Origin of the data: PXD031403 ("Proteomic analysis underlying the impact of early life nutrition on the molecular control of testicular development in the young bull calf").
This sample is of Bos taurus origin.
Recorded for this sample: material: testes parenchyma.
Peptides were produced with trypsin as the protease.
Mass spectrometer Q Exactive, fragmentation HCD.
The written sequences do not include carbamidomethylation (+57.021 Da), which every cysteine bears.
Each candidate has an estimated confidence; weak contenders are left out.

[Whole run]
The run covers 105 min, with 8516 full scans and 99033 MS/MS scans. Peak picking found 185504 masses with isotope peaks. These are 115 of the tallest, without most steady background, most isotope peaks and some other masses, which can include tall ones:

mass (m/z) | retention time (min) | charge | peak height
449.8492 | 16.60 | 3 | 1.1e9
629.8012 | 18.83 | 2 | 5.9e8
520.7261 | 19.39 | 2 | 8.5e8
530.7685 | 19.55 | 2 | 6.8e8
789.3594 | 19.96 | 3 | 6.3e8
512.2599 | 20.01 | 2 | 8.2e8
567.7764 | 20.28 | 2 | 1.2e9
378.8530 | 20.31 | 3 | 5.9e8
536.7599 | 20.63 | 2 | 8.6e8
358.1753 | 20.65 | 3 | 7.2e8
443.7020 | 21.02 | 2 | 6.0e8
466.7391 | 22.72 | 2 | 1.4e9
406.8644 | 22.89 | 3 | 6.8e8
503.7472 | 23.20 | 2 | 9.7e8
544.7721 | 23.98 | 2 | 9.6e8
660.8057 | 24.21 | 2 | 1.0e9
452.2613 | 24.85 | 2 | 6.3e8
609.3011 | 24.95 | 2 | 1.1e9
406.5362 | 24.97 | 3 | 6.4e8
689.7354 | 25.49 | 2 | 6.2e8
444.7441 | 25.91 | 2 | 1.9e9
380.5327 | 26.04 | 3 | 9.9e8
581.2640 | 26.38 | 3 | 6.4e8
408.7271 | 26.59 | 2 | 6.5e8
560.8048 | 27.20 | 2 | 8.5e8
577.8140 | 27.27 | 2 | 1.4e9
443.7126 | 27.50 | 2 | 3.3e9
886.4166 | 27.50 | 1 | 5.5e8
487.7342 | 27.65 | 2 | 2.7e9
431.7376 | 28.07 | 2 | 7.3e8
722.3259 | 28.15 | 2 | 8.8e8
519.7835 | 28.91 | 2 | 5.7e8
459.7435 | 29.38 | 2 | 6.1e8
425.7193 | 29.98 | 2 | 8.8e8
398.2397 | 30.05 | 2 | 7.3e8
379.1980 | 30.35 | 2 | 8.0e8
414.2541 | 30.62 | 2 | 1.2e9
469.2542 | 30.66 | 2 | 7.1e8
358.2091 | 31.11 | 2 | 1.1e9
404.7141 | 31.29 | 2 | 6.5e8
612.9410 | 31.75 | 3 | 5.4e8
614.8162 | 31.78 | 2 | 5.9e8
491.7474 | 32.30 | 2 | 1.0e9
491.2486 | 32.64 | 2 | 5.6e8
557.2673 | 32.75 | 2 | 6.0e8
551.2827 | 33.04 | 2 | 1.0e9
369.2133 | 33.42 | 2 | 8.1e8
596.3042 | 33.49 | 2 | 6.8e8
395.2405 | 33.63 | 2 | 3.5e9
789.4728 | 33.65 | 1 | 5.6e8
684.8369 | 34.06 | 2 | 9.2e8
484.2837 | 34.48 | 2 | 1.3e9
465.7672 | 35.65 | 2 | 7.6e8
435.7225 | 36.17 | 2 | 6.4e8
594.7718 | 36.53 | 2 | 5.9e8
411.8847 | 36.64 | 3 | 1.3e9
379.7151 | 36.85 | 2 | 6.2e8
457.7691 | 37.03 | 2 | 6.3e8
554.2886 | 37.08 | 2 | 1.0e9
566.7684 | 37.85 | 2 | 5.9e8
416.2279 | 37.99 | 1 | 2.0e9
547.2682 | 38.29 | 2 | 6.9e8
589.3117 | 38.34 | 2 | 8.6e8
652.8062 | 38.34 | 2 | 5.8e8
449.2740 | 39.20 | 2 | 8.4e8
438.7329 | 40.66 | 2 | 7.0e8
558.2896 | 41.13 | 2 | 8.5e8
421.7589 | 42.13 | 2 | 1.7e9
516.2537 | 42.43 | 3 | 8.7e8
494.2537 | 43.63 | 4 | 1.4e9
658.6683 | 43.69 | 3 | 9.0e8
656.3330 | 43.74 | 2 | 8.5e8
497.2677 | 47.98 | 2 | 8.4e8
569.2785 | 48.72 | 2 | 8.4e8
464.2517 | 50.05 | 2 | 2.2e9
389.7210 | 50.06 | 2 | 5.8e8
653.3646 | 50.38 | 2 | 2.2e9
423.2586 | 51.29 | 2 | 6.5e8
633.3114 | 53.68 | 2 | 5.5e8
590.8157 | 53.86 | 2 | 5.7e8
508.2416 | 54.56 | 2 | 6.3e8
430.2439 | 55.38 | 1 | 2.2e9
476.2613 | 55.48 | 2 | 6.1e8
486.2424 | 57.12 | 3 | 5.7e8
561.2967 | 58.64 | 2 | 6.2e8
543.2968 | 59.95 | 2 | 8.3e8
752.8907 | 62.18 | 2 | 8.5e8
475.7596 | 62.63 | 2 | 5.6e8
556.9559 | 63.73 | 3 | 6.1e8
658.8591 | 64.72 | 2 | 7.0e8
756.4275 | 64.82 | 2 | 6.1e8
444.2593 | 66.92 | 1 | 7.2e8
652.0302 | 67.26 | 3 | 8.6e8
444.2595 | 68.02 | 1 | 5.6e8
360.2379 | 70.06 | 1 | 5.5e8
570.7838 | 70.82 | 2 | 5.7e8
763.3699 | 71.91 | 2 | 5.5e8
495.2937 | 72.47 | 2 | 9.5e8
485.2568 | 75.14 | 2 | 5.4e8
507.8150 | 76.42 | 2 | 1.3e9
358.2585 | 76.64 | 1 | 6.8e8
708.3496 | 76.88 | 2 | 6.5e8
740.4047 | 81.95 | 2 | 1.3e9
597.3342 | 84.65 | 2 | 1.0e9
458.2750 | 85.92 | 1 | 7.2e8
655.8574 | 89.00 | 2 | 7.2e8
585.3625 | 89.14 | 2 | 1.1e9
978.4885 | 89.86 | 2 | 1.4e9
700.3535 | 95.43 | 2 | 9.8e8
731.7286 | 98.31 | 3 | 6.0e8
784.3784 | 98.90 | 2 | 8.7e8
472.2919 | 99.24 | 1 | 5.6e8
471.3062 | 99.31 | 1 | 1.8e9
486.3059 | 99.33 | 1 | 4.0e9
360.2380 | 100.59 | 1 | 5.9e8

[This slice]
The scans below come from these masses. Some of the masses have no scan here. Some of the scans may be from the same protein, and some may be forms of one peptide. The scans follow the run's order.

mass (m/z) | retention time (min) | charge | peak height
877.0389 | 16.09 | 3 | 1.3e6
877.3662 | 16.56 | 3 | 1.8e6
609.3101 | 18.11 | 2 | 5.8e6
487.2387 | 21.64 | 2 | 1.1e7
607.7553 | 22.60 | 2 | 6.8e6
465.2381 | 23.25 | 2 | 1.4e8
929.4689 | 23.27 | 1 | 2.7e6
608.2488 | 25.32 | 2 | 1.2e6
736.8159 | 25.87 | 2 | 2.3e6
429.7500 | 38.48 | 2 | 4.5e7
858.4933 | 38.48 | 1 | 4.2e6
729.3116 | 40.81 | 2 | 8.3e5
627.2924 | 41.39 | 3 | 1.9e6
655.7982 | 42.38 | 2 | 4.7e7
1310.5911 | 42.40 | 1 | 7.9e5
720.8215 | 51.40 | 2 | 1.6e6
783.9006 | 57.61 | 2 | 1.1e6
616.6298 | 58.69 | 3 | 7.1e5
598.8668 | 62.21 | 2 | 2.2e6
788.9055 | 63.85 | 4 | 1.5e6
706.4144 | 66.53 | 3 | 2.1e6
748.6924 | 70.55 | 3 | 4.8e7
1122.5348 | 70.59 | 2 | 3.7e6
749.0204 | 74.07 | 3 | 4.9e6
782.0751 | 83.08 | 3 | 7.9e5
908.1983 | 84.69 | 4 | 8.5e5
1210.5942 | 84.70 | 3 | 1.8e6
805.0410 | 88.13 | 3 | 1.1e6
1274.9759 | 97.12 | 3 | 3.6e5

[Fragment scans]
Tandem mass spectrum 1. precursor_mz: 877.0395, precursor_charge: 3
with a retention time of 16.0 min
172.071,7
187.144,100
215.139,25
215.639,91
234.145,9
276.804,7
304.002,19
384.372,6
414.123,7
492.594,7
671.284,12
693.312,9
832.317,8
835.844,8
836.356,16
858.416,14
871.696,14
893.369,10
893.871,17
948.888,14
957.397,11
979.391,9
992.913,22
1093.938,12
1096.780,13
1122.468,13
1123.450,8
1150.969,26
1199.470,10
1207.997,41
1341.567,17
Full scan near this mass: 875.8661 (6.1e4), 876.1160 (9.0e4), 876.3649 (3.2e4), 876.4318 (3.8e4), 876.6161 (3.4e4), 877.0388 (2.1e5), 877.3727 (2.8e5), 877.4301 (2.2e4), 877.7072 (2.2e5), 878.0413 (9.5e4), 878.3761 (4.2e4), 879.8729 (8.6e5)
Matched peaks:
| m/z | ion |
|---|---|
| 234.145 | y2 +SK |
| 693.312 | y6 |
| 979.391 | y9 +NGD |
| 1341.567 | y12 +PQH |
| 671.284 | y12^2 |
| 835.844 | y15^2 +SNQ |
| 893.369 | y16^2 +D |
| 957.397 | y17^2 +Q |
| 992.913 | y18^2 +A |
| 1093.938 | y20^2 +SD |
| 1122.468 | y21^2 +G |
| 1150.969 | y22^2 +G |
| 1207.997 | y23^2 +N |
| 215.139 | b2 +TL |
| 948.888 | y17-17^2 |
| 1199.470 | y23-17^2 |
| 187.144 | a2 |
| 172.071 | internal NG |
| 893.871 | y16^2 M+1 |
Peptide: TLNGGSDAQDSNQPQHNGDSNEESK, probability 99%

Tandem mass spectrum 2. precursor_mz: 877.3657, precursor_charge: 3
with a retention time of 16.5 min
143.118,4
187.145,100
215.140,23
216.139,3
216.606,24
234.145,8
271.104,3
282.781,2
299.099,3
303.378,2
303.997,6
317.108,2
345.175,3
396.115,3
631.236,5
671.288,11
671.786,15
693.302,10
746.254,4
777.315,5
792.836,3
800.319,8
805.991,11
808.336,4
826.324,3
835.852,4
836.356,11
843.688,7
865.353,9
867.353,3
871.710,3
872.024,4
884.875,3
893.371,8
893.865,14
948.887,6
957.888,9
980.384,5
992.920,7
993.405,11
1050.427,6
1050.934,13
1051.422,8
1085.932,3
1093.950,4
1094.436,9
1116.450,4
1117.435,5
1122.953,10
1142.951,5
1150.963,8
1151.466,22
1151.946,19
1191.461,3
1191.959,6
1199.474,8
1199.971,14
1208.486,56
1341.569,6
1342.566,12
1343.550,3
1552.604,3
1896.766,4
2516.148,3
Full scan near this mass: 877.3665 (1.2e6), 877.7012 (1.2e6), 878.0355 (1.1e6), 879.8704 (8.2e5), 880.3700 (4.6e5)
Against scan 1, the neutral mass is about 0.98 Da heavier. Recurring here: scan 1's b2, y2 and y6. Moved by the same mass, divided by the ion's charge: that scan's y9 to 980.384, y12 to 1342.566, y12^2 to 671.786, y16^2 to 893.865, y17^2 to 957.888.
Matched peaks:
| m/z | ion |
|---|---|
| 234.145 | y2 +SK |
| 693.302 | y6 |
| 808.336 | y7 +D |
| 865.353 | y8 +G |
| 980.384 | y9 +N(deam) |
| 1117.435 | y10 +H |
| 1342.566 | y12 +PQ |
| 671.786 | y12^2 |
| 792.836 | y14^2 +NQ |
| 836.356 | y15^2 +S |
| 893.865 | y16^2 +D |
| 957.888 | y17^2 +Q |
| 993.405 | y18^2 +A |
| 1050.934 | y19^2 +D |
| 1094.436 | y20^2 +S |
| 1122.953 | y21^2 +G |
| 1151.466 | y22^2 +G |
| 1208.486 | y23^2 +N |
| 805.991 | y23^3 |
| 843.688 | y24^3 +L |
| 215.140 | b2 +TL |
| 345.175 | y3-18 |
| 1896.766 | y17-18 |
| 948.887 | y17-18^2 |
| 1085.932 | y20-17^2 |
| 1142.951 | y22-17^2 |
| 1199.474 | y23-18^2 |
| 1199.971 | y23-17^2 |
| 187.145 | a2 |
| 299.099 | internal DSN-18 |
| 317.108 | internal DSN |
Peptide: TLNGGSDAQDSNQPQHN(deam)GDSNEESK, probability 98%

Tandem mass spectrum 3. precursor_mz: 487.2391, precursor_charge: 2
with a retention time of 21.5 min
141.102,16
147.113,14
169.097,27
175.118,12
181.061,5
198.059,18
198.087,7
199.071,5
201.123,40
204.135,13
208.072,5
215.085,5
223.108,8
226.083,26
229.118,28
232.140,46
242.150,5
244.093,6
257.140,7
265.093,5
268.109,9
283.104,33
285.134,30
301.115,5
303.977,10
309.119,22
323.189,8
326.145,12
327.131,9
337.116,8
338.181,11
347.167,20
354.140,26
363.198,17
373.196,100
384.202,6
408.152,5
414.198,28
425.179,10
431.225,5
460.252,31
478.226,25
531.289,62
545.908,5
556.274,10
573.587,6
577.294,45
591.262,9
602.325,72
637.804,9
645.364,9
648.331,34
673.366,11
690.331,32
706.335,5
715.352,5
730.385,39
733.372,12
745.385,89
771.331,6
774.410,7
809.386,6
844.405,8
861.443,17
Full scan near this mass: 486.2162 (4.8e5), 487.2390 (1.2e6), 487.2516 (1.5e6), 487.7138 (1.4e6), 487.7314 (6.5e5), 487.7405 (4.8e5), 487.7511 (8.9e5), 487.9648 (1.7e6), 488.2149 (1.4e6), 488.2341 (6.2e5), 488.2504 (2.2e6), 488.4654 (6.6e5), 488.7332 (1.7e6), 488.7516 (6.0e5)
Matched peaks:
| m/z | ion |
|---|---|
| 175.118 | y1 +R |
| 232.140 | y2 +G |
| 347.167 | y3 +D |
| 460.252 | y4 +L |
| 531.289 | y5 +A |
| 602.325 | y6 +A |
| 673.366 | y7 +A |
| 730.385 | y8 +G |
| 244.093 | b2 +EN |
| 301.115 | b3 +G |
| 257.140 | y5-18^2 |
| 226.083 | b2-18 |
| 283.104 | b3-18 |
| 354.140 | b4-18 |
| 425.179 | b5-18 |
Peptide: ENGAAALDGR, probability 99%
Apparently also in the isolation window: VEPAVDTSR, 2+, precursor 487.25. Ions: b2 229.118, y3 363.198, y4 478.226, y5 577.294, y6 648.331, y7 745.385

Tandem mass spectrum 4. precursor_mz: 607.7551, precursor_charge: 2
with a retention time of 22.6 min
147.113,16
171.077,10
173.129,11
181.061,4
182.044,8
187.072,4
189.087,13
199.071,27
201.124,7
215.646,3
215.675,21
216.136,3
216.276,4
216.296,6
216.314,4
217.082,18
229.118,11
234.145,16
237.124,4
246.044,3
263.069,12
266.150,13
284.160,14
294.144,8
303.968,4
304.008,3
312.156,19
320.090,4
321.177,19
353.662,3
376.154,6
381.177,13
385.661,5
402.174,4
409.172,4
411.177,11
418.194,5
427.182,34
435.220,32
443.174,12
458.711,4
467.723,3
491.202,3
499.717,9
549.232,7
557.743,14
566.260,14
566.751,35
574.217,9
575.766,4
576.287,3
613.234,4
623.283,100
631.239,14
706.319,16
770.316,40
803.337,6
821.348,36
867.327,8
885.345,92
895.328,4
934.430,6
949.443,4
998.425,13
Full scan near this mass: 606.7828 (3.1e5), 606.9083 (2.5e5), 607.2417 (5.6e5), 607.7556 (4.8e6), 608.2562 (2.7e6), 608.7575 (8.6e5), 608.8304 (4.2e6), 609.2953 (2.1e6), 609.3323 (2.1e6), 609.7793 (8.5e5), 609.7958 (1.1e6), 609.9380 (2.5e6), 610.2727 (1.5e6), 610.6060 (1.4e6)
Matched peaks:
| m/z | ion |
|---|---|
| 147.113 | y1 +K |
| 234.145 | y2 +S |
| 321.177 | y3 +S |
| 435.220 | y4 +N |
| 566.260 | y5 +M |
| 623.283 | y6 +G |
| 770.316 | y7 +M(ox) |
| 385.661 | y7^2 |
| 885.345 | y8 +D |
| 443.174 | y8^2 |
| 998.425 | y9 +I |
| 499.717 | y9^2 |
| 217.082 | b2 +ES |
| 216.136 | y2-18 |
| 418.194 | y4-17 |
| 549.232 | y5-17 |
| 706.319 | y7-64 |
| 353.662 | y7-64^2 |
| 821.348 | y8-64 |
| 867.327 | y8-18 |
| 411.177 | y8-64^2 |
| 934.430 | y9-64 |
| 491.202 | y9-17^2 |
| 199.071 | b2-18 |
| 312.156 | b3-18 |
| 427.182 | b4-18 |
| 574.217 | b5-18 |
| 631.239 | b6-18 |
| 189.087 | a2 |
| 173.129 | internal SI-28 |
| 201.124 | internal SI |
| 229.118 | internal ID |
| 263.069 | internal DM(ox) |
| 320.090 | internal DM(ox)G |
| 376.154 | internal IDM(ox) |
Peptide: ESIDM(ox)GMNSSK, probability 99%

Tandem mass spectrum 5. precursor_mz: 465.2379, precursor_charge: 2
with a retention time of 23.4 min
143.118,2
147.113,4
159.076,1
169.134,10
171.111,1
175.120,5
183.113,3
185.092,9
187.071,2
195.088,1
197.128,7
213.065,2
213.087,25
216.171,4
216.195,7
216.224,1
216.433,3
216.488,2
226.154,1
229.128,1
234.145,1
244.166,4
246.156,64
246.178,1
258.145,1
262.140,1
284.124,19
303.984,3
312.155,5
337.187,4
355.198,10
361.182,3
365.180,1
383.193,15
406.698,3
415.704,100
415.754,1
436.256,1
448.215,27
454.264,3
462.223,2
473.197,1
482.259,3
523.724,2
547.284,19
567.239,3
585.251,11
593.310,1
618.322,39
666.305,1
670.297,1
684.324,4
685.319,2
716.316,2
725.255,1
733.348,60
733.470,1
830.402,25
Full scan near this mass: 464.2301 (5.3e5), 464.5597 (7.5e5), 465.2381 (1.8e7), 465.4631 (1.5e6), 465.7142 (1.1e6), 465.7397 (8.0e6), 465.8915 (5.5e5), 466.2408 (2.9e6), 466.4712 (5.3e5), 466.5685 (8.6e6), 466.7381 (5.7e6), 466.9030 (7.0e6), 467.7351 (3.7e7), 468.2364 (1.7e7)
Matched peaks:
| m/z | ion |
|---|---|
| 175.120 | y1 +R |
| 246.156 | y2 +A |
| 361.182 | y3 +D |
| 448.215 | y4 +S |
| 547.284 | y5 +V |
| 618.322 | y6 +A |
| 733.348 | y7 +D |
| 830.402 | y8 +P |
| 415.704 | y8^2 |
| 197.128 | b2 +VP |
| 312.155 | b3 +D |
| 383.193 | b4 +A |
| 482.259 | b5 +V |
| 684.324 | b7 +SD |
| 229.128 | y2-17 |
| 716.316 | y7-17 |
| 406.698 | y8-18^2 |
| 365.180 | b4-18 |
| 666.305 | b7-18 |
| 169.134 | a2 |
| 355.198 | a4 |
| 454.264 | a5 |
| 143.118 | internal AV-28 |
| 159.076 | internal DA-28 |
| 171.111 | internal AV |
| 185.092 | internal PD-28 |
| 187.071 | internal DA |
| 213.087 | internal PD |
| 258.145 | internal AVS |
| 284.124 | internal PDA |
| 585.251 | internal PDAVSD |
Peptide: VPDAVSDAR, probability 99%

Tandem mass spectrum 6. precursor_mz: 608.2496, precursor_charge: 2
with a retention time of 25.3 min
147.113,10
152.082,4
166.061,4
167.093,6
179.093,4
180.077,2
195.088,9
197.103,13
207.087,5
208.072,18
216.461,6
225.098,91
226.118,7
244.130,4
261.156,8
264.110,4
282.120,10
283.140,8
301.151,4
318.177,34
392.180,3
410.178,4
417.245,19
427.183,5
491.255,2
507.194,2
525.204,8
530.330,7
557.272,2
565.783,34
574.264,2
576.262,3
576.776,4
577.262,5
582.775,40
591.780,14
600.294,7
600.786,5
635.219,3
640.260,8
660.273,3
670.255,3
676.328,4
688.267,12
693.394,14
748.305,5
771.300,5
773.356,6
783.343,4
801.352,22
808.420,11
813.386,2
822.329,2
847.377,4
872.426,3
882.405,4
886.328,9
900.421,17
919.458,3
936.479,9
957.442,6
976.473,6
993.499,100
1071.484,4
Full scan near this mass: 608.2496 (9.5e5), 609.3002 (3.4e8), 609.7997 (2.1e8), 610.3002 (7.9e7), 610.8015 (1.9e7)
Matched peaks:
| m/z | ion |
|---|---|
| 147.113 | y1 +K |
| 640.260 | y6 |
| 771.300 | y7 +M |
| 886.328 | y8 +D |
| 576.262 | y6-64 |
| 822.329 | y8-64 |
| 427.183 | b4-18 |
Peptide: ESIDMGM(ox)N(deam)SSK, probability 40%

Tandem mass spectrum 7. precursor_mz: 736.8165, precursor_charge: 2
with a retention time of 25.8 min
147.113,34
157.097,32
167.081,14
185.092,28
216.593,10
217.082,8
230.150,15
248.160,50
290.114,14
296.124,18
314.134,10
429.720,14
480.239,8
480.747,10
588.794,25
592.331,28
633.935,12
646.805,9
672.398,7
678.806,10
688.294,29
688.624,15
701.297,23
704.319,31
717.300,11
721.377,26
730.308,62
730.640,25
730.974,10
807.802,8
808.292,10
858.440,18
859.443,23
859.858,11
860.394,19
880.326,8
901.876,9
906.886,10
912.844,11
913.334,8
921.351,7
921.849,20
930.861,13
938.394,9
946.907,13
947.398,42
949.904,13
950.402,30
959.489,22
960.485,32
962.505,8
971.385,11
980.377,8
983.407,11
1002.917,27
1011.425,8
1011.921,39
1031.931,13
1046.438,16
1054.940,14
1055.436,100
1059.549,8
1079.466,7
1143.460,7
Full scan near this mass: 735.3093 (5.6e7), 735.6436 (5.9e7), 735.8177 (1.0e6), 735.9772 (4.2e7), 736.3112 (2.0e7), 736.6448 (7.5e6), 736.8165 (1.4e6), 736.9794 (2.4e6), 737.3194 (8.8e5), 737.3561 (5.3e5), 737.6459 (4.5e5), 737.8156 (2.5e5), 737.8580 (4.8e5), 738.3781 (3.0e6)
Matched peaks:
| m/z | ion |
|---|---|
| 1143.460 | y10 |
| 217.082 | b2 +ES |
| 1011.425 | y9-17 |
| 1079.466 | y10-64 |
Peptide: ESIDM(ox)GM(ox)NSSKIE, probability 60%

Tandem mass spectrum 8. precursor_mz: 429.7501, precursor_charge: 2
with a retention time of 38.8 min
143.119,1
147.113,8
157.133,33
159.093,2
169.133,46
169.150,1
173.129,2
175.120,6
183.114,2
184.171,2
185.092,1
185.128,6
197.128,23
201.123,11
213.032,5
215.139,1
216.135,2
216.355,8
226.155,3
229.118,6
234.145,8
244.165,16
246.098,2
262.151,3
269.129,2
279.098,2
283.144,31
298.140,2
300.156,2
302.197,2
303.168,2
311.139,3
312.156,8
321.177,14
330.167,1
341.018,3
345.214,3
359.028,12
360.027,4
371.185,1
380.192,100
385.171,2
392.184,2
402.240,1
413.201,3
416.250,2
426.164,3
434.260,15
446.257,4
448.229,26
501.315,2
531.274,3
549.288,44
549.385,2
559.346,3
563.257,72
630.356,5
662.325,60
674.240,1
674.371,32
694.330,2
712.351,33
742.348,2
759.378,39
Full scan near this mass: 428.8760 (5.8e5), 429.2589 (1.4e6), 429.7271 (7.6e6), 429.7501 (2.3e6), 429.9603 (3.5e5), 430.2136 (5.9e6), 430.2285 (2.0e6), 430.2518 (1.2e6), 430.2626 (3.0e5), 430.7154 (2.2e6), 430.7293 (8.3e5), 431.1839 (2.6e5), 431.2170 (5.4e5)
Matched peaks:
| m/z | ion |
|---|---|
| 147.113 | y1 +K |
| 244.165 | y2 +P |
| 345.214 | y3 +T |
| 446.257 | y4 +T |
| 559.346 | y5 +I |
| 674.371 | y6 +D |
| 185.128 | b2 +AI |
| 300.156 | b3 +D |
| 226.155 | y2-18 |
| 157.133 | a2 |
Peptide: AIDITTPK, probability 90%
Apparently also in the isolation window: VPVDWSR, 2+, precursor 429.73. Ions: y1 175.120, b2 197.128, y2 262.151, y3 448.229, y4 563.257, y5 662.325, y6 759.378

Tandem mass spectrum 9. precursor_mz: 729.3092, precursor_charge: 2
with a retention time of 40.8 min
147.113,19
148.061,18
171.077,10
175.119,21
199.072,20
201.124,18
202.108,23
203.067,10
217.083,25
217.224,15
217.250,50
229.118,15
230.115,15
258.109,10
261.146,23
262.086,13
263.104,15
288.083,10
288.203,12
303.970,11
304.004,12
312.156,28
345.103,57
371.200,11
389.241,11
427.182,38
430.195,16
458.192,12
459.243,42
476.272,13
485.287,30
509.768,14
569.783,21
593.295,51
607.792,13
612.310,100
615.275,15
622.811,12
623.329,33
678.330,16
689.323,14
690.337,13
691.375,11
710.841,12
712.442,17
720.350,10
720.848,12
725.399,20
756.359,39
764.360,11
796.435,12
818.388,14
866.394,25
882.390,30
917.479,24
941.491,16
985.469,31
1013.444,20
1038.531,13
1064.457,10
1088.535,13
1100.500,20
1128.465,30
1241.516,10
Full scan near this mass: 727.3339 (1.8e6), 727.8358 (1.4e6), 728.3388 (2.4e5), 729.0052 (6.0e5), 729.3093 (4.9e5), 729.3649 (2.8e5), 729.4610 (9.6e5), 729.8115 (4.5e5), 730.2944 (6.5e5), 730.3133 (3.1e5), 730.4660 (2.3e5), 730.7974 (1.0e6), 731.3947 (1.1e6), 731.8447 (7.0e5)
Compared with scan 4, this peptide measures about 243.11 Da heavier. The peaks in common include that scan's b2. Shifted by that mass: scan 4's y4 to 678.330 (y6 here), y7 to 1013.444 (y9 here), y8 to 1128.465 (y10 here).
Matched peaks:
| m/z | ion |
|---|---|
| 148.061 | y1 +E |
| 261.146 | y2 +I |
| 389.241 | y3 +K |
| 476.272 | y4 +S |
| 678.330 | y6 +N(deam)S |
| 882.390 | y8 +GM(ox) |
| 1013.444 | y9 +M |
| 1128.465 | y10 +D |
| 217.083 | b2 +ES |
| 459.243 | y4-17 |
| 818.388 | y8-64 |
| 1064.457 | y10-64 |
| 199.072 | b2-18 |
| 312.156 | b3-18 |
| 427.182 | b4-18 |
Peptide: ESIDMGM(ox)N(deam)SSKIE, probability 70%; ESIDM(ox)GMN(deam)SSKIE, probability 25%
These differ only in where the modification sits.

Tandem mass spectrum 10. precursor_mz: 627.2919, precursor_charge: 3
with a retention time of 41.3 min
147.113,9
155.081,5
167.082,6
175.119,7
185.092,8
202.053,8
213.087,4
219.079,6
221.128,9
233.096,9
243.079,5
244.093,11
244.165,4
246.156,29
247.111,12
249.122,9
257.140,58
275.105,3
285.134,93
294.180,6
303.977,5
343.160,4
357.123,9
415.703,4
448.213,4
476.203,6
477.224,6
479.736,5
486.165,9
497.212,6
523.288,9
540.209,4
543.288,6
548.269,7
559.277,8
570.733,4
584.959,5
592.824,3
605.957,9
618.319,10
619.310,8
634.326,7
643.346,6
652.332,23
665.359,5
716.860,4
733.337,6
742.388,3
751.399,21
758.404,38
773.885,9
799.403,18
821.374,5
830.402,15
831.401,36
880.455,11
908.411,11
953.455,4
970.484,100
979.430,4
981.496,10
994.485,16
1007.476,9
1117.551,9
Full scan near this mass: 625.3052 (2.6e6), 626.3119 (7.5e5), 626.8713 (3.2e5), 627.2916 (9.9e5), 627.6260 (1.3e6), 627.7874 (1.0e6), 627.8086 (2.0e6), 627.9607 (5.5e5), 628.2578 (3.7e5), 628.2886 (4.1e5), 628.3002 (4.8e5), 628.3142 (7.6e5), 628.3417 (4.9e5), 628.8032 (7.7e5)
Compared with scan 5, the neutral mass is about 950.39 Da heavier. Recurring here: scan 5's y1, y2, y4, y6, y7, y8 and y8^2.
Matched peaks:
| m/z | ion |
|---|---|
| 175.119 | y1 +R |
| 246.156 | y2 +A |
| 448.213 | y4 +SD |
| 618.319 | y6 +AV |
| 733.337 | y7 +D |
| 830.402 | y8 +P |
| 415.703 | y8^2 |
| 543.288 | y10^2 +RV |
| 592.824 | y11^2 +V |
| 643.346 | y12^2 +T |
| 716.860 | y13^2 +M(ox) |
| 773.885 | y14^2 +N |
| 831.401 | y15^2 +D |
| 219.079 | b2 +AM(ox) |
| 476.203 | b8^2 |
| 799.403 | y15-64^2 |
| 155.081 | b2-64 |
| 605.957 | prec-64^3 |
Peptide: AM(ox)DNM(ox)TVRVPDAVSDAR, probability 99%
Apparently also in the isolation window: HFPDPIASNEK, 2+, precursor 627.81. Ions: y1 147.113, b2 285.134, b4 497.212, y5 548.269, y7 758.404, y9 970.484, y10 1117.551

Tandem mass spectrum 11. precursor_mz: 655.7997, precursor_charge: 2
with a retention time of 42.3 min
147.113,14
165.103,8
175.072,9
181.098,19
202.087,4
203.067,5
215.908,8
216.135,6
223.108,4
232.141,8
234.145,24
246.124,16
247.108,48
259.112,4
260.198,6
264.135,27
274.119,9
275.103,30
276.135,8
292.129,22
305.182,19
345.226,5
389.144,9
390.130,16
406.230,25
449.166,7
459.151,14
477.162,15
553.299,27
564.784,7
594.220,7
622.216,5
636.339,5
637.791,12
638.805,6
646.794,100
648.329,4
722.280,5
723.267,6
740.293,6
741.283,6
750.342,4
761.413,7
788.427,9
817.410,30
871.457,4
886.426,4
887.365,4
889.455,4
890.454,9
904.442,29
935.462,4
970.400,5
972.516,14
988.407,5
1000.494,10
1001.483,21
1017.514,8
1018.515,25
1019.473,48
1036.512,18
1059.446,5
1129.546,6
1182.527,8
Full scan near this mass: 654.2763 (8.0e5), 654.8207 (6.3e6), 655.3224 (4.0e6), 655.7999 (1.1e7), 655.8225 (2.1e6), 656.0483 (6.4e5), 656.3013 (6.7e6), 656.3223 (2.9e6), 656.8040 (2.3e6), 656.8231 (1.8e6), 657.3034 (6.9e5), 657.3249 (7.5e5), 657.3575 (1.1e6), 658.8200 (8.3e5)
Matched peaks:
| m/z | ion |
|---|---|
| 147.113 | y1 +K |
| 234.145 | y2 +S |
| 305.182 | y3 +A |
| 406.230 | y4 +T |
| 553.299 | y5 +F |
| 817.410 | y7 +YT |
| 904.442 | y8 +S |
| 1019.473 | y9 +D |
| 1182.527 | y10 +Y |
| 292.129 | b2 +QY |
| 216.135 | y2-18 |
| 636.339 | y6-18 |
| 886.426 | y8-18 |
| 274.119 | b2-18 |
| 275.103 | b2-17 |
| 389.144 | b3-18 |
| 390.130 | b3-17 |
| 477.162 | b4-17 |
| 740.293 | b6-18 |
| 887.365 | b7-18 |
| 988.407 | b8-18 |
| 1059.446 | b9-18 |
| 264.135 | a2 |
| 646.794 | prec-18^2 |
| 175.072 | internal DS-28 |
| 203.067 | internal DS |
Peptide: QYDSYTFTASK, probability 99%

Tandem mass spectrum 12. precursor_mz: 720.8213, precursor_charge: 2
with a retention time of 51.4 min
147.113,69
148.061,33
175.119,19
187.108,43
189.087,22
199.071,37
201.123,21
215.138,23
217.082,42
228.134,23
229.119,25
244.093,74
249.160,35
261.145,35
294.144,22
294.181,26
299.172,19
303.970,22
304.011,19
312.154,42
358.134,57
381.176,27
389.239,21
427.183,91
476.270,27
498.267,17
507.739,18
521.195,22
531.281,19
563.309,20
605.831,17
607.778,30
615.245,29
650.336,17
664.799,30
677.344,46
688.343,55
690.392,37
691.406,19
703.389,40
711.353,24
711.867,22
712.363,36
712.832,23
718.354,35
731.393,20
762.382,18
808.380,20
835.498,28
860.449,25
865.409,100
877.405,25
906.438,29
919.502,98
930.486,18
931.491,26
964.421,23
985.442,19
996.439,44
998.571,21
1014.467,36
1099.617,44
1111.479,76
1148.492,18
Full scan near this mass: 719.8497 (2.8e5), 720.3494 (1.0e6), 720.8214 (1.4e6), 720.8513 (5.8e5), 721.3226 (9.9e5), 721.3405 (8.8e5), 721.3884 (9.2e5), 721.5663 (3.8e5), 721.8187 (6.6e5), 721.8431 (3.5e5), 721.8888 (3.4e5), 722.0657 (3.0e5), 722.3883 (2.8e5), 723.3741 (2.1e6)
Against scan 4, this peptide measures about 226.13 Da heavier. Recurring here: scan 4's b2. Shifted by that mass: that scan's y7 to 996.439 (y9 here), y8 to 1111.479 (y10 here).
Matched peaks:
| m/z | ion |
|---|---|
| 148.061 | y1 +E |
| 261.145 | y2 +I |
| 389.239 | y3 +K |
| 476.270 | y4 +S |
| 563.309 | y5 +S |
| 677.344 | y6 +N |
| 808.380 | y7 +M |
| 865.409 | y8 +G |
| 996.439 | y9 +M |
| 1111.479 | y10 +D |
| 217.082 | b2 +ES |
| 199.071 | b2-18 |
| 312.154 | b3-18 |
| 427.183 | b4-18 |
| 615.245 | b6-18 |
| 189.087 | a2 |
Peptide: ESIDMGMNSSKIE, probability 99%

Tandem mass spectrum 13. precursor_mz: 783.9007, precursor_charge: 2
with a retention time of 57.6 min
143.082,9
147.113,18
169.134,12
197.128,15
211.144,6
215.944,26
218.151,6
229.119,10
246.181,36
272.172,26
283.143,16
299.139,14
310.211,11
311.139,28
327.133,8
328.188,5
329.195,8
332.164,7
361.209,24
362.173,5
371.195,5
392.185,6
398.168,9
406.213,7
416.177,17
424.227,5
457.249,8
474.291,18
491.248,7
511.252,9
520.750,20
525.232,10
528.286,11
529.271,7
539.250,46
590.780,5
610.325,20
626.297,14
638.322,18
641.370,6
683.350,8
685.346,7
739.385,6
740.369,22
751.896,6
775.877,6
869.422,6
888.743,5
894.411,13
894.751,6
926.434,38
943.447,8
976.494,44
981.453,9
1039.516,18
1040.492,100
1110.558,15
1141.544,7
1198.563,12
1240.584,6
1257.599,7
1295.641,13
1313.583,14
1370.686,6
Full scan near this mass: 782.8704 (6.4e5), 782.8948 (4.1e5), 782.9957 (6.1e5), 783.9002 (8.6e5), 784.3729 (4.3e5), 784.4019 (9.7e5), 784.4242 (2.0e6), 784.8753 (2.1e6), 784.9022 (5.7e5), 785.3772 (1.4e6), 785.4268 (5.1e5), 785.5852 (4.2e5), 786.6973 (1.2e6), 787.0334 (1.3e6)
Matched peaks:
| m/z | ion |
|---|---|
| 272.172 | y2 +PR |
| 329.195 | y3 +G |
| 529.271 | y5 +AE |
| 683.350 | y7 +PG |
| 740.369 | y8 +G |
| 869.422 | y9 +E |
| 926.434 | y10 +G |
| 1039.516 | y11 +L |
| 1110.558 | y12 +A |
| 1257.599 | y13 +M(ox) |
| 1370.686 | y14 +L |
| 197.128 | b2 +PV |
| 310.211 | b3 +L |
| 457.249 | b4 +M(ox) |
| 528.286 | b5 +A |
| 641.370 | b6 +L |
| 1295.641 | b14 |
| 362.173 | y8-17^2 |
| 511.252 | y11-18^2 |
| 1240.584 | y13-17 |
| 169.134 | a2 |
| 283.143 | internal GPGA |
| 332.164 | internal LM(ox)A |
| 371.195 | internal ALGE |
Peptide: PVLM(ox)ALGEGPGAEGPR, probability 99%

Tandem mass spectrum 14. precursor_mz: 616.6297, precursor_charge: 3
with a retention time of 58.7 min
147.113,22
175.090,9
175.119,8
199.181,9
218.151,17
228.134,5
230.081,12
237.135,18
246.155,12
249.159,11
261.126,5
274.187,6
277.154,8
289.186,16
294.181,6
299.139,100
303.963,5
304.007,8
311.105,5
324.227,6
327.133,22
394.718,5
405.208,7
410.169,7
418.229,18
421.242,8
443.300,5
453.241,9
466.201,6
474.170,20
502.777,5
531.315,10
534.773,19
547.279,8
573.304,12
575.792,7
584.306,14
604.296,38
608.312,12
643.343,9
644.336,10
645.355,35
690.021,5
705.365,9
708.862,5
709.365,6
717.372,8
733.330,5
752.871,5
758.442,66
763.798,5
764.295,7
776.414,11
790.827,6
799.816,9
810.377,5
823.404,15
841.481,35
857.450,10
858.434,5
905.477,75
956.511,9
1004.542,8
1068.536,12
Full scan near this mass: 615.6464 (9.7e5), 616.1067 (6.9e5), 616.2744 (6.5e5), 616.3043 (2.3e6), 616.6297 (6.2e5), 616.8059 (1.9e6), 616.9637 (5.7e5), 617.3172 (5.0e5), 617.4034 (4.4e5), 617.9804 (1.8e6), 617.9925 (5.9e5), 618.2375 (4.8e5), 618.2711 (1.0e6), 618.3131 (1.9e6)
Against scan 10, the neutral mass is about 31.99 Da lighter. Shared peaks include that scan's y1, y2 and y12^2.
Matched peaks:
| m/z | ion |
|---|---|
| 175.119 | y1 +R |
| 246.155 | y2 +A |
| 547.279 | y5 +VSD |
| 643.343 | y12^2 |
| 708.862 | y13^2 +M |
| 823.404 | y15^2 +DN |
| 1068.536 | y10-17 |
| 534.773 | y10-17^2 |
| 584.306 | y11-17^2 |
| 175.090 | a2 |
| 709.365 | y13^2 M+1 |
Peptide: AMDNMTVRVPDAVSDAR, probability 90%
Apparently also in the isolation window: YYM(ox)LNIEAAK, 2+, precursor 616.31. Ions: y1 147.113, y2 218.151, y3 289.186, b2 327.133, y4 418.229, b3 474.170, y6 645.355, y7 758.442, y8 905.477

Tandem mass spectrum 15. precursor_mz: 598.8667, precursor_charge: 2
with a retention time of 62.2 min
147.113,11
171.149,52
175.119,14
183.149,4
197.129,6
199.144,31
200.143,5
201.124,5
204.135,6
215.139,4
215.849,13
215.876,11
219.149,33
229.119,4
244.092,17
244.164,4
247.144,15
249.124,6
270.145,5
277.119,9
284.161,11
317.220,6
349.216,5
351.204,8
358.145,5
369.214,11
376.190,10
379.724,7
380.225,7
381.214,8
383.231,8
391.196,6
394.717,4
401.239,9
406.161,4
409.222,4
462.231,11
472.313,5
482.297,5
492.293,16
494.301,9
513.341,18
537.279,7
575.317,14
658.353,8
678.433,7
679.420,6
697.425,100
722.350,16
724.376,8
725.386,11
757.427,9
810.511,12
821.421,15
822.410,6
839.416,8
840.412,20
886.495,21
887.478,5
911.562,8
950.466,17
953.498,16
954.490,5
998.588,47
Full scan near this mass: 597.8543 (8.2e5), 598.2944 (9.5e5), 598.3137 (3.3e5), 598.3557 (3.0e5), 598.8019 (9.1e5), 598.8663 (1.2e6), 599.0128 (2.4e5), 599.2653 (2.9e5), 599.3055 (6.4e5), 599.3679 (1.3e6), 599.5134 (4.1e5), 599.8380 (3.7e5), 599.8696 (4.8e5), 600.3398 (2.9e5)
Matched peaks:
| m/z | ion |
|---|---|
| 147.113 | y1 +K |
| 204.135 | y2 +G |
| 317.220 | y3 +L |
| 513.341 | y5 +PV |
| 697.425 | y7 +PS |
| 349.216 | y7^2 |
| 810.511 | y8 +L |
| 911.562 | y9 +T |
| 998.588 | y10 +S |
| 199.144 | b2 +VV |
| 679.420 | y7-18 |
| 369.214 | b4-18 |
| 482.297 | b5-18 |
| 171.149 | a2 |
| 284.161 | internal SPV |
| 381.214 | internal PSPV |
| 401.239 | internal VSTL |
| 494.301 | internal PSPVL |
Peptide: VVSTLPSPVLGK, probability 99%
Apparently also in the isolation window: VFEVM(ox)LATDR, 2+, precursor 598.80. Ions: y1 175.119, b2 247.144, b3 376.190, y3 391.196, y4 462.231, y5 575.317, y6 722.350, y7 821.421, y8 950.466

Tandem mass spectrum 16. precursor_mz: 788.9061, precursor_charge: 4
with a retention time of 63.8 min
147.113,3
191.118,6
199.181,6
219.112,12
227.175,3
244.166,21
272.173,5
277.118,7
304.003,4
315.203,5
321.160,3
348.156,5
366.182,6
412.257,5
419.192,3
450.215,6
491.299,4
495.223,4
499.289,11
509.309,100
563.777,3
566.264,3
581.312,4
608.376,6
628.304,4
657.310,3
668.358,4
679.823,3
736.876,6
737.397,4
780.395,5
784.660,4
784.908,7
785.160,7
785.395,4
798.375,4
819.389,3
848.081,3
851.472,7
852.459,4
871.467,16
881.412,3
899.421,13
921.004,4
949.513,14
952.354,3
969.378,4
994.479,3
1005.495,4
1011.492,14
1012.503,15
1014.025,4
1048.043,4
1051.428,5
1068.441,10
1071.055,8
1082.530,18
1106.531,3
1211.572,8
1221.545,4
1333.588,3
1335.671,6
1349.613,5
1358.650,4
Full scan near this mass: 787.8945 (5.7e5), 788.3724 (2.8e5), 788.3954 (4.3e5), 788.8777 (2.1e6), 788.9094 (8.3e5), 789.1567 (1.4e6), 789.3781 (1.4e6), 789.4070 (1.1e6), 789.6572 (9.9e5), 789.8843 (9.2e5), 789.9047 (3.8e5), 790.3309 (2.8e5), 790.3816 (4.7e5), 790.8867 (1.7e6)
Matched peaks:
| m/z | ion |
|---|---|
| 147.113 | y1 +K |
| 315.203 | y3 +PA |
| 499.289 | y5 +PS |
| 949.513 | y9 |
| 1335.671 | y13 |
| 668.358 | y13^2 |
| 736.876 | y14^2 +H |
| 871.467 | y17^2 +GLV |
| 581.312 | y17^3 |
| 921.004 | y18^2 +V |
| 1014.025 | y20^2 +EG |
| 1071.055 | y21^2 +N |
| 798.375 | b7 |
| 899.421 | b8 +T |
| 450.215 | b8^2 |
| 1012.503 | b9 +L |
| 563.777 | b10^2 +N |
| 628.304 | b11^2 +E |
| 881.412 | b8-18 |
| 784.660 | prec-17^4 |
| 784.908 | prec-17^4 M+1 |
| 785.160 | prec-17^4 M+2 |
Peptide: RPSLNDDTLNEGVGLVHPSTTAEHIPSPAK, probability 90%

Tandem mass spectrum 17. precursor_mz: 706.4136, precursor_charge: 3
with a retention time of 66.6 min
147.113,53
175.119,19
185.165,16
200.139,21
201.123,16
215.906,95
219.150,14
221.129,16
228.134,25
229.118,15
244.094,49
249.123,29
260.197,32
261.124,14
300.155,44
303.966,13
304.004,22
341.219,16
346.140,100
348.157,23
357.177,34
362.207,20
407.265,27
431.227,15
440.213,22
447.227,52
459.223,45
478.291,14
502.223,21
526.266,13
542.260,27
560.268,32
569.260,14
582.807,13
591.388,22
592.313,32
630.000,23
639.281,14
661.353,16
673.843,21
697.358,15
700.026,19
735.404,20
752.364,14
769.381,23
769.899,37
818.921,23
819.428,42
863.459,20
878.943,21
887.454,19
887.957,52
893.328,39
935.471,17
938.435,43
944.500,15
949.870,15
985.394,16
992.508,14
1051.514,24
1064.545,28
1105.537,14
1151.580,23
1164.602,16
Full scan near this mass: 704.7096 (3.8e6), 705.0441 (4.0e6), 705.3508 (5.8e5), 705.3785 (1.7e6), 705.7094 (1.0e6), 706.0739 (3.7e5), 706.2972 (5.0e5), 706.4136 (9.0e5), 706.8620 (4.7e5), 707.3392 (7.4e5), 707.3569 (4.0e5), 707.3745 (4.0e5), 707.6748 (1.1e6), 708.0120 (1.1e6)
Matched peaks: no assignments
Peptide: none found

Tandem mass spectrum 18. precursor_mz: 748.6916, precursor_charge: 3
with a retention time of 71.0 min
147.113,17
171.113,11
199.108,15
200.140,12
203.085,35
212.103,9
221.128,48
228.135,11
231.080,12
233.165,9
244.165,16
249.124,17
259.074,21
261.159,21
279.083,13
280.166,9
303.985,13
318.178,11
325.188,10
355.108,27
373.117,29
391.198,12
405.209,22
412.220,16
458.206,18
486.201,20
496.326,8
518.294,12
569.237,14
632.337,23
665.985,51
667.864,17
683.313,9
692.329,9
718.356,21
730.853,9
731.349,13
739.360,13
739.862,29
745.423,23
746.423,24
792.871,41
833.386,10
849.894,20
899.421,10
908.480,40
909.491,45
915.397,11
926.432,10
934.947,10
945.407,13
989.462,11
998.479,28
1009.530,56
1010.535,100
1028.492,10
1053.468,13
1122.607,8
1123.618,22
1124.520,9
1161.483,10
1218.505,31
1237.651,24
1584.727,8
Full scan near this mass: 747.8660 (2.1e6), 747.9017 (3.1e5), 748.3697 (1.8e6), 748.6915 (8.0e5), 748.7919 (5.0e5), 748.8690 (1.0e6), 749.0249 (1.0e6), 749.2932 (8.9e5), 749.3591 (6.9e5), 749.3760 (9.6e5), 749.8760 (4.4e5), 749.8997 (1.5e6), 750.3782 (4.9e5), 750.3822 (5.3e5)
Matched peaks:
| m/z | ion |
|---|---|
| 147.113 | y1 +K |
| 915.397 | y8 |
| 458.206 | y8^2 |
| 1028.492 | y9 +I |
| 1584.727 | y15 |
| 792.871 | y15^2 |
| 849.894 | y16^2 +N |
| 899.421 | y17^2 +V |
| 998.479 | y19^2 +PT |
| 665.985 | y19^3 |
| 249.124 | b2 +TF |
| 989.462 | y19-18^2 |
| 221.128 | a2 |
| 318.178 | a3 |
Peptide: TFPTVNPSTGDVICHVAEGDK, probability 90%

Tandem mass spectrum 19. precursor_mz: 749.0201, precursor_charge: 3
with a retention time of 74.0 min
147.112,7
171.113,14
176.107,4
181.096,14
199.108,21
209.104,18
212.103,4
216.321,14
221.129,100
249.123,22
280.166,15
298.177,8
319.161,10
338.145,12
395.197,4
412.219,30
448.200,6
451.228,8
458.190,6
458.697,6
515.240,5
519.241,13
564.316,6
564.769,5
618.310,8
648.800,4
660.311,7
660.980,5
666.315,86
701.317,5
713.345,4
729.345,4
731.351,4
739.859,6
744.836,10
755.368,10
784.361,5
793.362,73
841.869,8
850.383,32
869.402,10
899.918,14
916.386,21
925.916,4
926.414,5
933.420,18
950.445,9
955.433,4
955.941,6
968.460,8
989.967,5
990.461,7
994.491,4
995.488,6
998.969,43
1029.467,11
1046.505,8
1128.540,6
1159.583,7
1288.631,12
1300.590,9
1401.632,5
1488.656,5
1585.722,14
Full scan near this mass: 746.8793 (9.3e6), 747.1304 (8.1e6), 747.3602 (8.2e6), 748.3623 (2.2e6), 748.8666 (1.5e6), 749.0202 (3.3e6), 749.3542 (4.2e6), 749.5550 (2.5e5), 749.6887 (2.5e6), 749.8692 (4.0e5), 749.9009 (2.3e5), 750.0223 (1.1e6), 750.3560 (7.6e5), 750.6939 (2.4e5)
Matched peaks: no assignments
Peptide: unidentified

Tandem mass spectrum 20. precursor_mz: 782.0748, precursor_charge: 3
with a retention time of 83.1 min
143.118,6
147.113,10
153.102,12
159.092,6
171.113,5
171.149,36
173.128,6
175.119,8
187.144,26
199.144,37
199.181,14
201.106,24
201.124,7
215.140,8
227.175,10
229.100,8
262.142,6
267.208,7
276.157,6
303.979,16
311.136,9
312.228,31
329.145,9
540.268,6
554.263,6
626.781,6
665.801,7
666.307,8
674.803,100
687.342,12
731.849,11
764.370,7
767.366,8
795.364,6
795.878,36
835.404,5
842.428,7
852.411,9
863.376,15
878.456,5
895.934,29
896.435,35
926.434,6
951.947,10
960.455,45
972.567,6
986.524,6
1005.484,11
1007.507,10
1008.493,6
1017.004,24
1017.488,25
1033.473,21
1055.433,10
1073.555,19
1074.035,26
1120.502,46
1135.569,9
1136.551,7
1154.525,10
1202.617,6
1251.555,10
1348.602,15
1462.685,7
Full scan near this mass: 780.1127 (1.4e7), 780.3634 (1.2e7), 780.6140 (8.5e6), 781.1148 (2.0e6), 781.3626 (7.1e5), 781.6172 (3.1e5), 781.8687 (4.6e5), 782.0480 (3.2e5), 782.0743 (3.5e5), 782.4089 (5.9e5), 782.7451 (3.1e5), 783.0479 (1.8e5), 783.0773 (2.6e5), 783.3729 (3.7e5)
Matched peaks:
| m/z | ion |
|---|---|
| 147.113 | y1 +K |
| 276.157 | y2 +E |
| 986.524 | y8 |
| 1202.617 | y10 +TD |
| 1462.685 | y12 +ME |
| 731.849 | y12^2 |
| 767.366 | y13^2 +A |
| 795.878 | y14^2 +G |
| 852.411 | y15^2 +L |
| 895.934 | y16^2 +S |
| 960.455 | y17^2 +E |
| 1017.004 | y18^2 +I |
| 1073.555 | y19^2 +L |
| 199.144 | b2 +VV |
| 312.228 | b3 +L |
| 951.947 | y17-17^2 |
| 1008.493 | y18-17^2 |
| 171.149 | a2 |
| 896.435 | y16^2 M+1 |
Peptide: VVLIESLGAMETDSRPELQEK, probability 99%

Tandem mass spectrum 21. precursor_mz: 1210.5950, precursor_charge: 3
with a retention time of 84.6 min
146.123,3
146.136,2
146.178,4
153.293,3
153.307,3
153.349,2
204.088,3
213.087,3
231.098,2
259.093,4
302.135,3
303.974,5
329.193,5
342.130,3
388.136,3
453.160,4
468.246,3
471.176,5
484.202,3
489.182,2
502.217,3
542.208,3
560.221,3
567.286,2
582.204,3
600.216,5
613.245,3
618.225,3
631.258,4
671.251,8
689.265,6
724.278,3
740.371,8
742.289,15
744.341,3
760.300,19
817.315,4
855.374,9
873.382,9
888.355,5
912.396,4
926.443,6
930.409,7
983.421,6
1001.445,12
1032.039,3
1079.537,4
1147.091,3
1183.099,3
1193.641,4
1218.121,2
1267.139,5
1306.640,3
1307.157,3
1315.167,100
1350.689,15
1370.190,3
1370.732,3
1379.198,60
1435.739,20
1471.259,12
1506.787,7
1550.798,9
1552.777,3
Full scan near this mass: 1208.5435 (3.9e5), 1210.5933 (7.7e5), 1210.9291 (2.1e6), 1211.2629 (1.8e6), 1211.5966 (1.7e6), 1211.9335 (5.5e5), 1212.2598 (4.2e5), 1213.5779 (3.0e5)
Against scan 13, this peptide measures about 2062.98 Da heavier. Shared peaks include scan 13's y3, y8 and y10.
Matched peaks:
| m/z | ion |
|---|---|
| 329.193 | y3 +GPR |
| 740.371 | y8 |
| 926.443 | y10 +GE |
| 1550.798 | y16 |
| 1032.039 | y21^2 |
| 1147.091 | y23^2 +TE |
| 1218.121 | y25^2 +AA |
| 1315.167 | y27^2 +PP |
| 1350.689 | y28^2 +A |
| 1379.198 | y29^2 +G |
| 1435.739 | y30^2 +I |
| 1471.259 | y31^2 +A |
| 1506.787 | y32^2 +A |
| 259.093 | b2 +EE |
| 388.136 | b3 +E |
| 489.182 | b4 +T |
| 618.225 | b5 +E |
| 689.265 | b6 +A |
| 760.300 | b7 +A |
| 873.382 | b8 +I |
| 930.409 | b9 +G |
| 1001.445 | b10 +A |
| 1370.190 | y29-18^2 |
| 471.176 | b4-18 |
| 600.216 | b5-18 |
| 671.251 | b6-18 |
| 742.289 | b7-18 |
| 855.374 | b8-18 |
| 912.396 | b9-18 |
| 983.421 | b10-18 |
| 231.098 | a2 |
| 302.135 | internal TEA |
Peptide: EEETEAAIGAPPAATEGPETKPVLMALGEGPGAEGPR, probability 90%

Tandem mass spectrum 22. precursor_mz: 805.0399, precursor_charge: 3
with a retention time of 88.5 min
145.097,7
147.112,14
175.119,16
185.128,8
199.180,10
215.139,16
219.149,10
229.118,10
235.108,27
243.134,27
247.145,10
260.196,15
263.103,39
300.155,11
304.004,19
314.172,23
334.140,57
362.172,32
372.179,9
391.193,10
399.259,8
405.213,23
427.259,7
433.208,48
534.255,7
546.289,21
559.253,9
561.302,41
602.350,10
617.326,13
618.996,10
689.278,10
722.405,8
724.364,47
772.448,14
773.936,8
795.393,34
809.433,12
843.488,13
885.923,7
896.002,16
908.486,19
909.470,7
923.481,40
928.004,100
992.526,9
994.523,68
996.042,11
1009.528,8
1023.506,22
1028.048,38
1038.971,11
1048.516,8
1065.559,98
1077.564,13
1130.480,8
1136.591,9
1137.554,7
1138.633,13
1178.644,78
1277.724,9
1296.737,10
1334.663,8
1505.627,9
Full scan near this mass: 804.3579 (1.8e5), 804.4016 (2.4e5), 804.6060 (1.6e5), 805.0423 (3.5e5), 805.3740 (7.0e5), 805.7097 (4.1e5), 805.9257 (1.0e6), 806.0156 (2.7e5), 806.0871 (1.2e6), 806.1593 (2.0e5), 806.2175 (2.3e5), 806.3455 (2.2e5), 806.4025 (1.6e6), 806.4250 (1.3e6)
Matched peaks:
| m/z | ion |
|---|---|
| 175.119 | y1 +R |
| 391.193 | y3 +TD |
| 561.302 | y5 +GL |
| 724.364 | y6 +Y |
| 795.393 | y7 +A |
| 908.486 | y8 +L |
| 1023.506 | y9 +D |
| 1136.591 | y10 +L |
| 243.134 | b2 +LE |
| 314.172 | b3 +A |
| 427.259 | b4 +I |
| 1130.480 | b10 |
| 1505.627 | b13 +M(ox)LD |
| 1334.663 | y12-64 |
| 215.139 | a2 |
| 399.259 | a4 |
| 300.155 | internal DLA |
| 405.213 | internal LAYG |
Peptide: LEAITDEENDM(ox)LDLAYGLTDR, probability 99%

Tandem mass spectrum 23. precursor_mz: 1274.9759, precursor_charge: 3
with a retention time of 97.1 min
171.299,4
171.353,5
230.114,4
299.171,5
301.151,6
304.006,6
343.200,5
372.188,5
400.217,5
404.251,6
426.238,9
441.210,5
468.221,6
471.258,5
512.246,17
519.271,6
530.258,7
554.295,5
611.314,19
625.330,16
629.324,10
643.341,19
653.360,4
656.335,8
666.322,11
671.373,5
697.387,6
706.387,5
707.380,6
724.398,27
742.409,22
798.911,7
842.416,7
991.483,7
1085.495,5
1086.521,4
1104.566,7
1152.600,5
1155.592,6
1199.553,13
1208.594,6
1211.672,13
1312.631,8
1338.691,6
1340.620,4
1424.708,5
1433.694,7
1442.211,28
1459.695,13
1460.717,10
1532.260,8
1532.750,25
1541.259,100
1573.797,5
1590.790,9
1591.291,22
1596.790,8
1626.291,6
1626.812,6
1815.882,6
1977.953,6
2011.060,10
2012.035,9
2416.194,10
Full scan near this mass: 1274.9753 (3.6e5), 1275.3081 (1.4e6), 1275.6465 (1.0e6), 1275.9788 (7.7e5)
Matched peaks:
| m/z | ion |
|---|---|
| 404.251 | y4 |
| 519.271 | y5 +D |
| 656.335 | y6 +H |
| 842.416 | y7 +W |
| 1085.495 | y9 +NE |
| 1199.553 | y10 +N |
| 1312.631 | y11 +I |
| 1459.695 | y12 +F |
| 1977.953 | y16 |
| 2416.194 | y20 |
| 1208.594 | y20^2 |
| 1442.211 | y24^2 |
| 1541.259 | y26^2 +PT |
| 1590.790 | y27^2 +V |
| 1626.291 | y28^2 +A |
| 343.200 | b4 |
| 643.341 | b7 +TQA |
| 742.409 | b8 +V |
| 1433.694 | y24-17^2 |
| 1532.260 | y26-18^2 |
| 1532.750 | y26-17^2 |
| 426.238 | b5-18 |
| 554.295 | b6-18 |
| 625.330 | b7-18 |
| 724.398 | b8-18 |
| 230.114 | internal TQ |
| 299.171 | internal QAV |
| 301.151 | internal ATQ |
| 372.188 | internal AATQ |
| 400.217 | internal TQAV |
| 441.210 | internal TPNQ |
| 468.221 | internal PNQQ |
| 666.322 | internal PTPNQQ |
| 1591.291 | y27^2 M+1 |
Peptide: LSAATQAVPTPNQQPEVLYNQIFINNEWHDAVSK, probability 90%

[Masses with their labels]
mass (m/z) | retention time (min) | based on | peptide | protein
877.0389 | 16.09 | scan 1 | TLNGGSDAQDSNQPQHNGDSNEESK | PSIP1
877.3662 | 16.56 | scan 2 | TLNGGSDAQDSNQPQHN(deam)GDSNEESK | PSIP1
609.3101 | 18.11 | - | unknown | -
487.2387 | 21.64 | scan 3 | ENGAAALDGR | SYNJ2BP
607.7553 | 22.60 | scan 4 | ESIDM(ox)GMNSSK | FDX1
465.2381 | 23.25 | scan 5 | VPDAVSDAR | FDX1
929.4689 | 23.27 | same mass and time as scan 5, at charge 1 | VPDAVSDAR | FDX1
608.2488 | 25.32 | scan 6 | ESIDMGM(ox)N(deam)SSK (only a guess) | FDX1, if the peptide is right
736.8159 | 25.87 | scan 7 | ESIDM(ox)GM(ox)NSSKIE (uncertain) | FDX1, if the peptide is right
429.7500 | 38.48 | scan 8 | AIDITTPK | PSIP1
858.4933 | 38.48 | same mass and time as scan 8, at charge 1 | AIDITTPK | PSIP1
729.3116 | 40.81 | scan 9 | ESIDMGM(ox)N(deam)SSKIE (site uncertain) | FDX1
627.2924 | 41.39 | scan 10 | AM(ox)DNM(ox)TVRVPDAVSDAR | FDX1
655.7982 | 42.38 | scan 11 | QYDSYTFTASK | TMED7
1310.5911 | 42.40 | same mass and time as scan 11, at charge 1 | QYDSYTFTASK | TMED7
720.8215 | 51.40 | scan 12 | ESIDMGMNSSKIE | FDX1
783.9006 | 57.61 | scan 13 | PVLM(ox)ALGEGPGAEGPR | TRIM28
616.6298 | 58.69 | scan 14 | AMDNMTVRVPDAVSDAR | FDX1
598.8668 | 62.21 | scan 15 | VVSTLPSPVLGK | GMEB2
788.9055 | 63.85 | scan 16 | RPSLNDDTLNEGVGLVHPSTTAEHIPSPAK | HMGCS1
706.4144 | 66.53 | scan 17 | unknown | -
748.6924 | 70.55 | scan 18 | TFPTVNPSTGDVICHVAEGDK | ALDH2
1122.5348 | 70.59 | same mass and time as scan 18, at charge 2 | TFPTVNPSTGDVICHVAEGDK | ALDH2
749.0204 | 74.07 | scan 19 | unknown | -
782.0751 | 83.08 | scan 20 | VVLIESLGAMETDSRPELQEK | ECPAS
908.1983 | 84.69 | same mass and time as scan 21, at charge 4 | EEETEAAIGAPPAATEGPETKPVLMALGEGPGAEGPR | TRIM28
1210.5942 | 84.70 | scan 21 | EEETEAAIGAPPAATEGPETKPVLMALGEGPGAEGPR | TRIM28
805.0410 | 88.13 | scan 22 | LEAITDEENDM(ox)LDLAYGLTDR | FDX1
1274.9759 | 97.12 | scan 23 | LSAATQAVPTPNQQPEVLYNQIFINNEWHDAVSK | ALDH2

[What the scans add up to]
- Scans 1, 2 and 8: 2 peptides of PC4 and SFRS1-interacting protein (PSIP1, Q8MJG1). These scans cover residues 136-143 and 477-501 of its 530 residues.
- Scans 4, 5, 9, 10, 12, 14 and 22: 5 peptides of Adrenodoxin, mitochondrial (FDX1, P00257). These scans cover residues 125-145 and 157-186 of its 186 residues. Scans 6 and 7 may belong here too.
- Scans 13 and 21: 2 peptides of Transcription intermediary factor 1-beta (TRIM28, E1BJG5). These scans cover residues 558-594 of its 838 residues.
- Scans 18 and 23: 2 peptides of Aldehyde dehydrogenase, mitochondrial (ALDH2, P20000). These scans cover residues 21-54 and 56-76 of its 520 residues.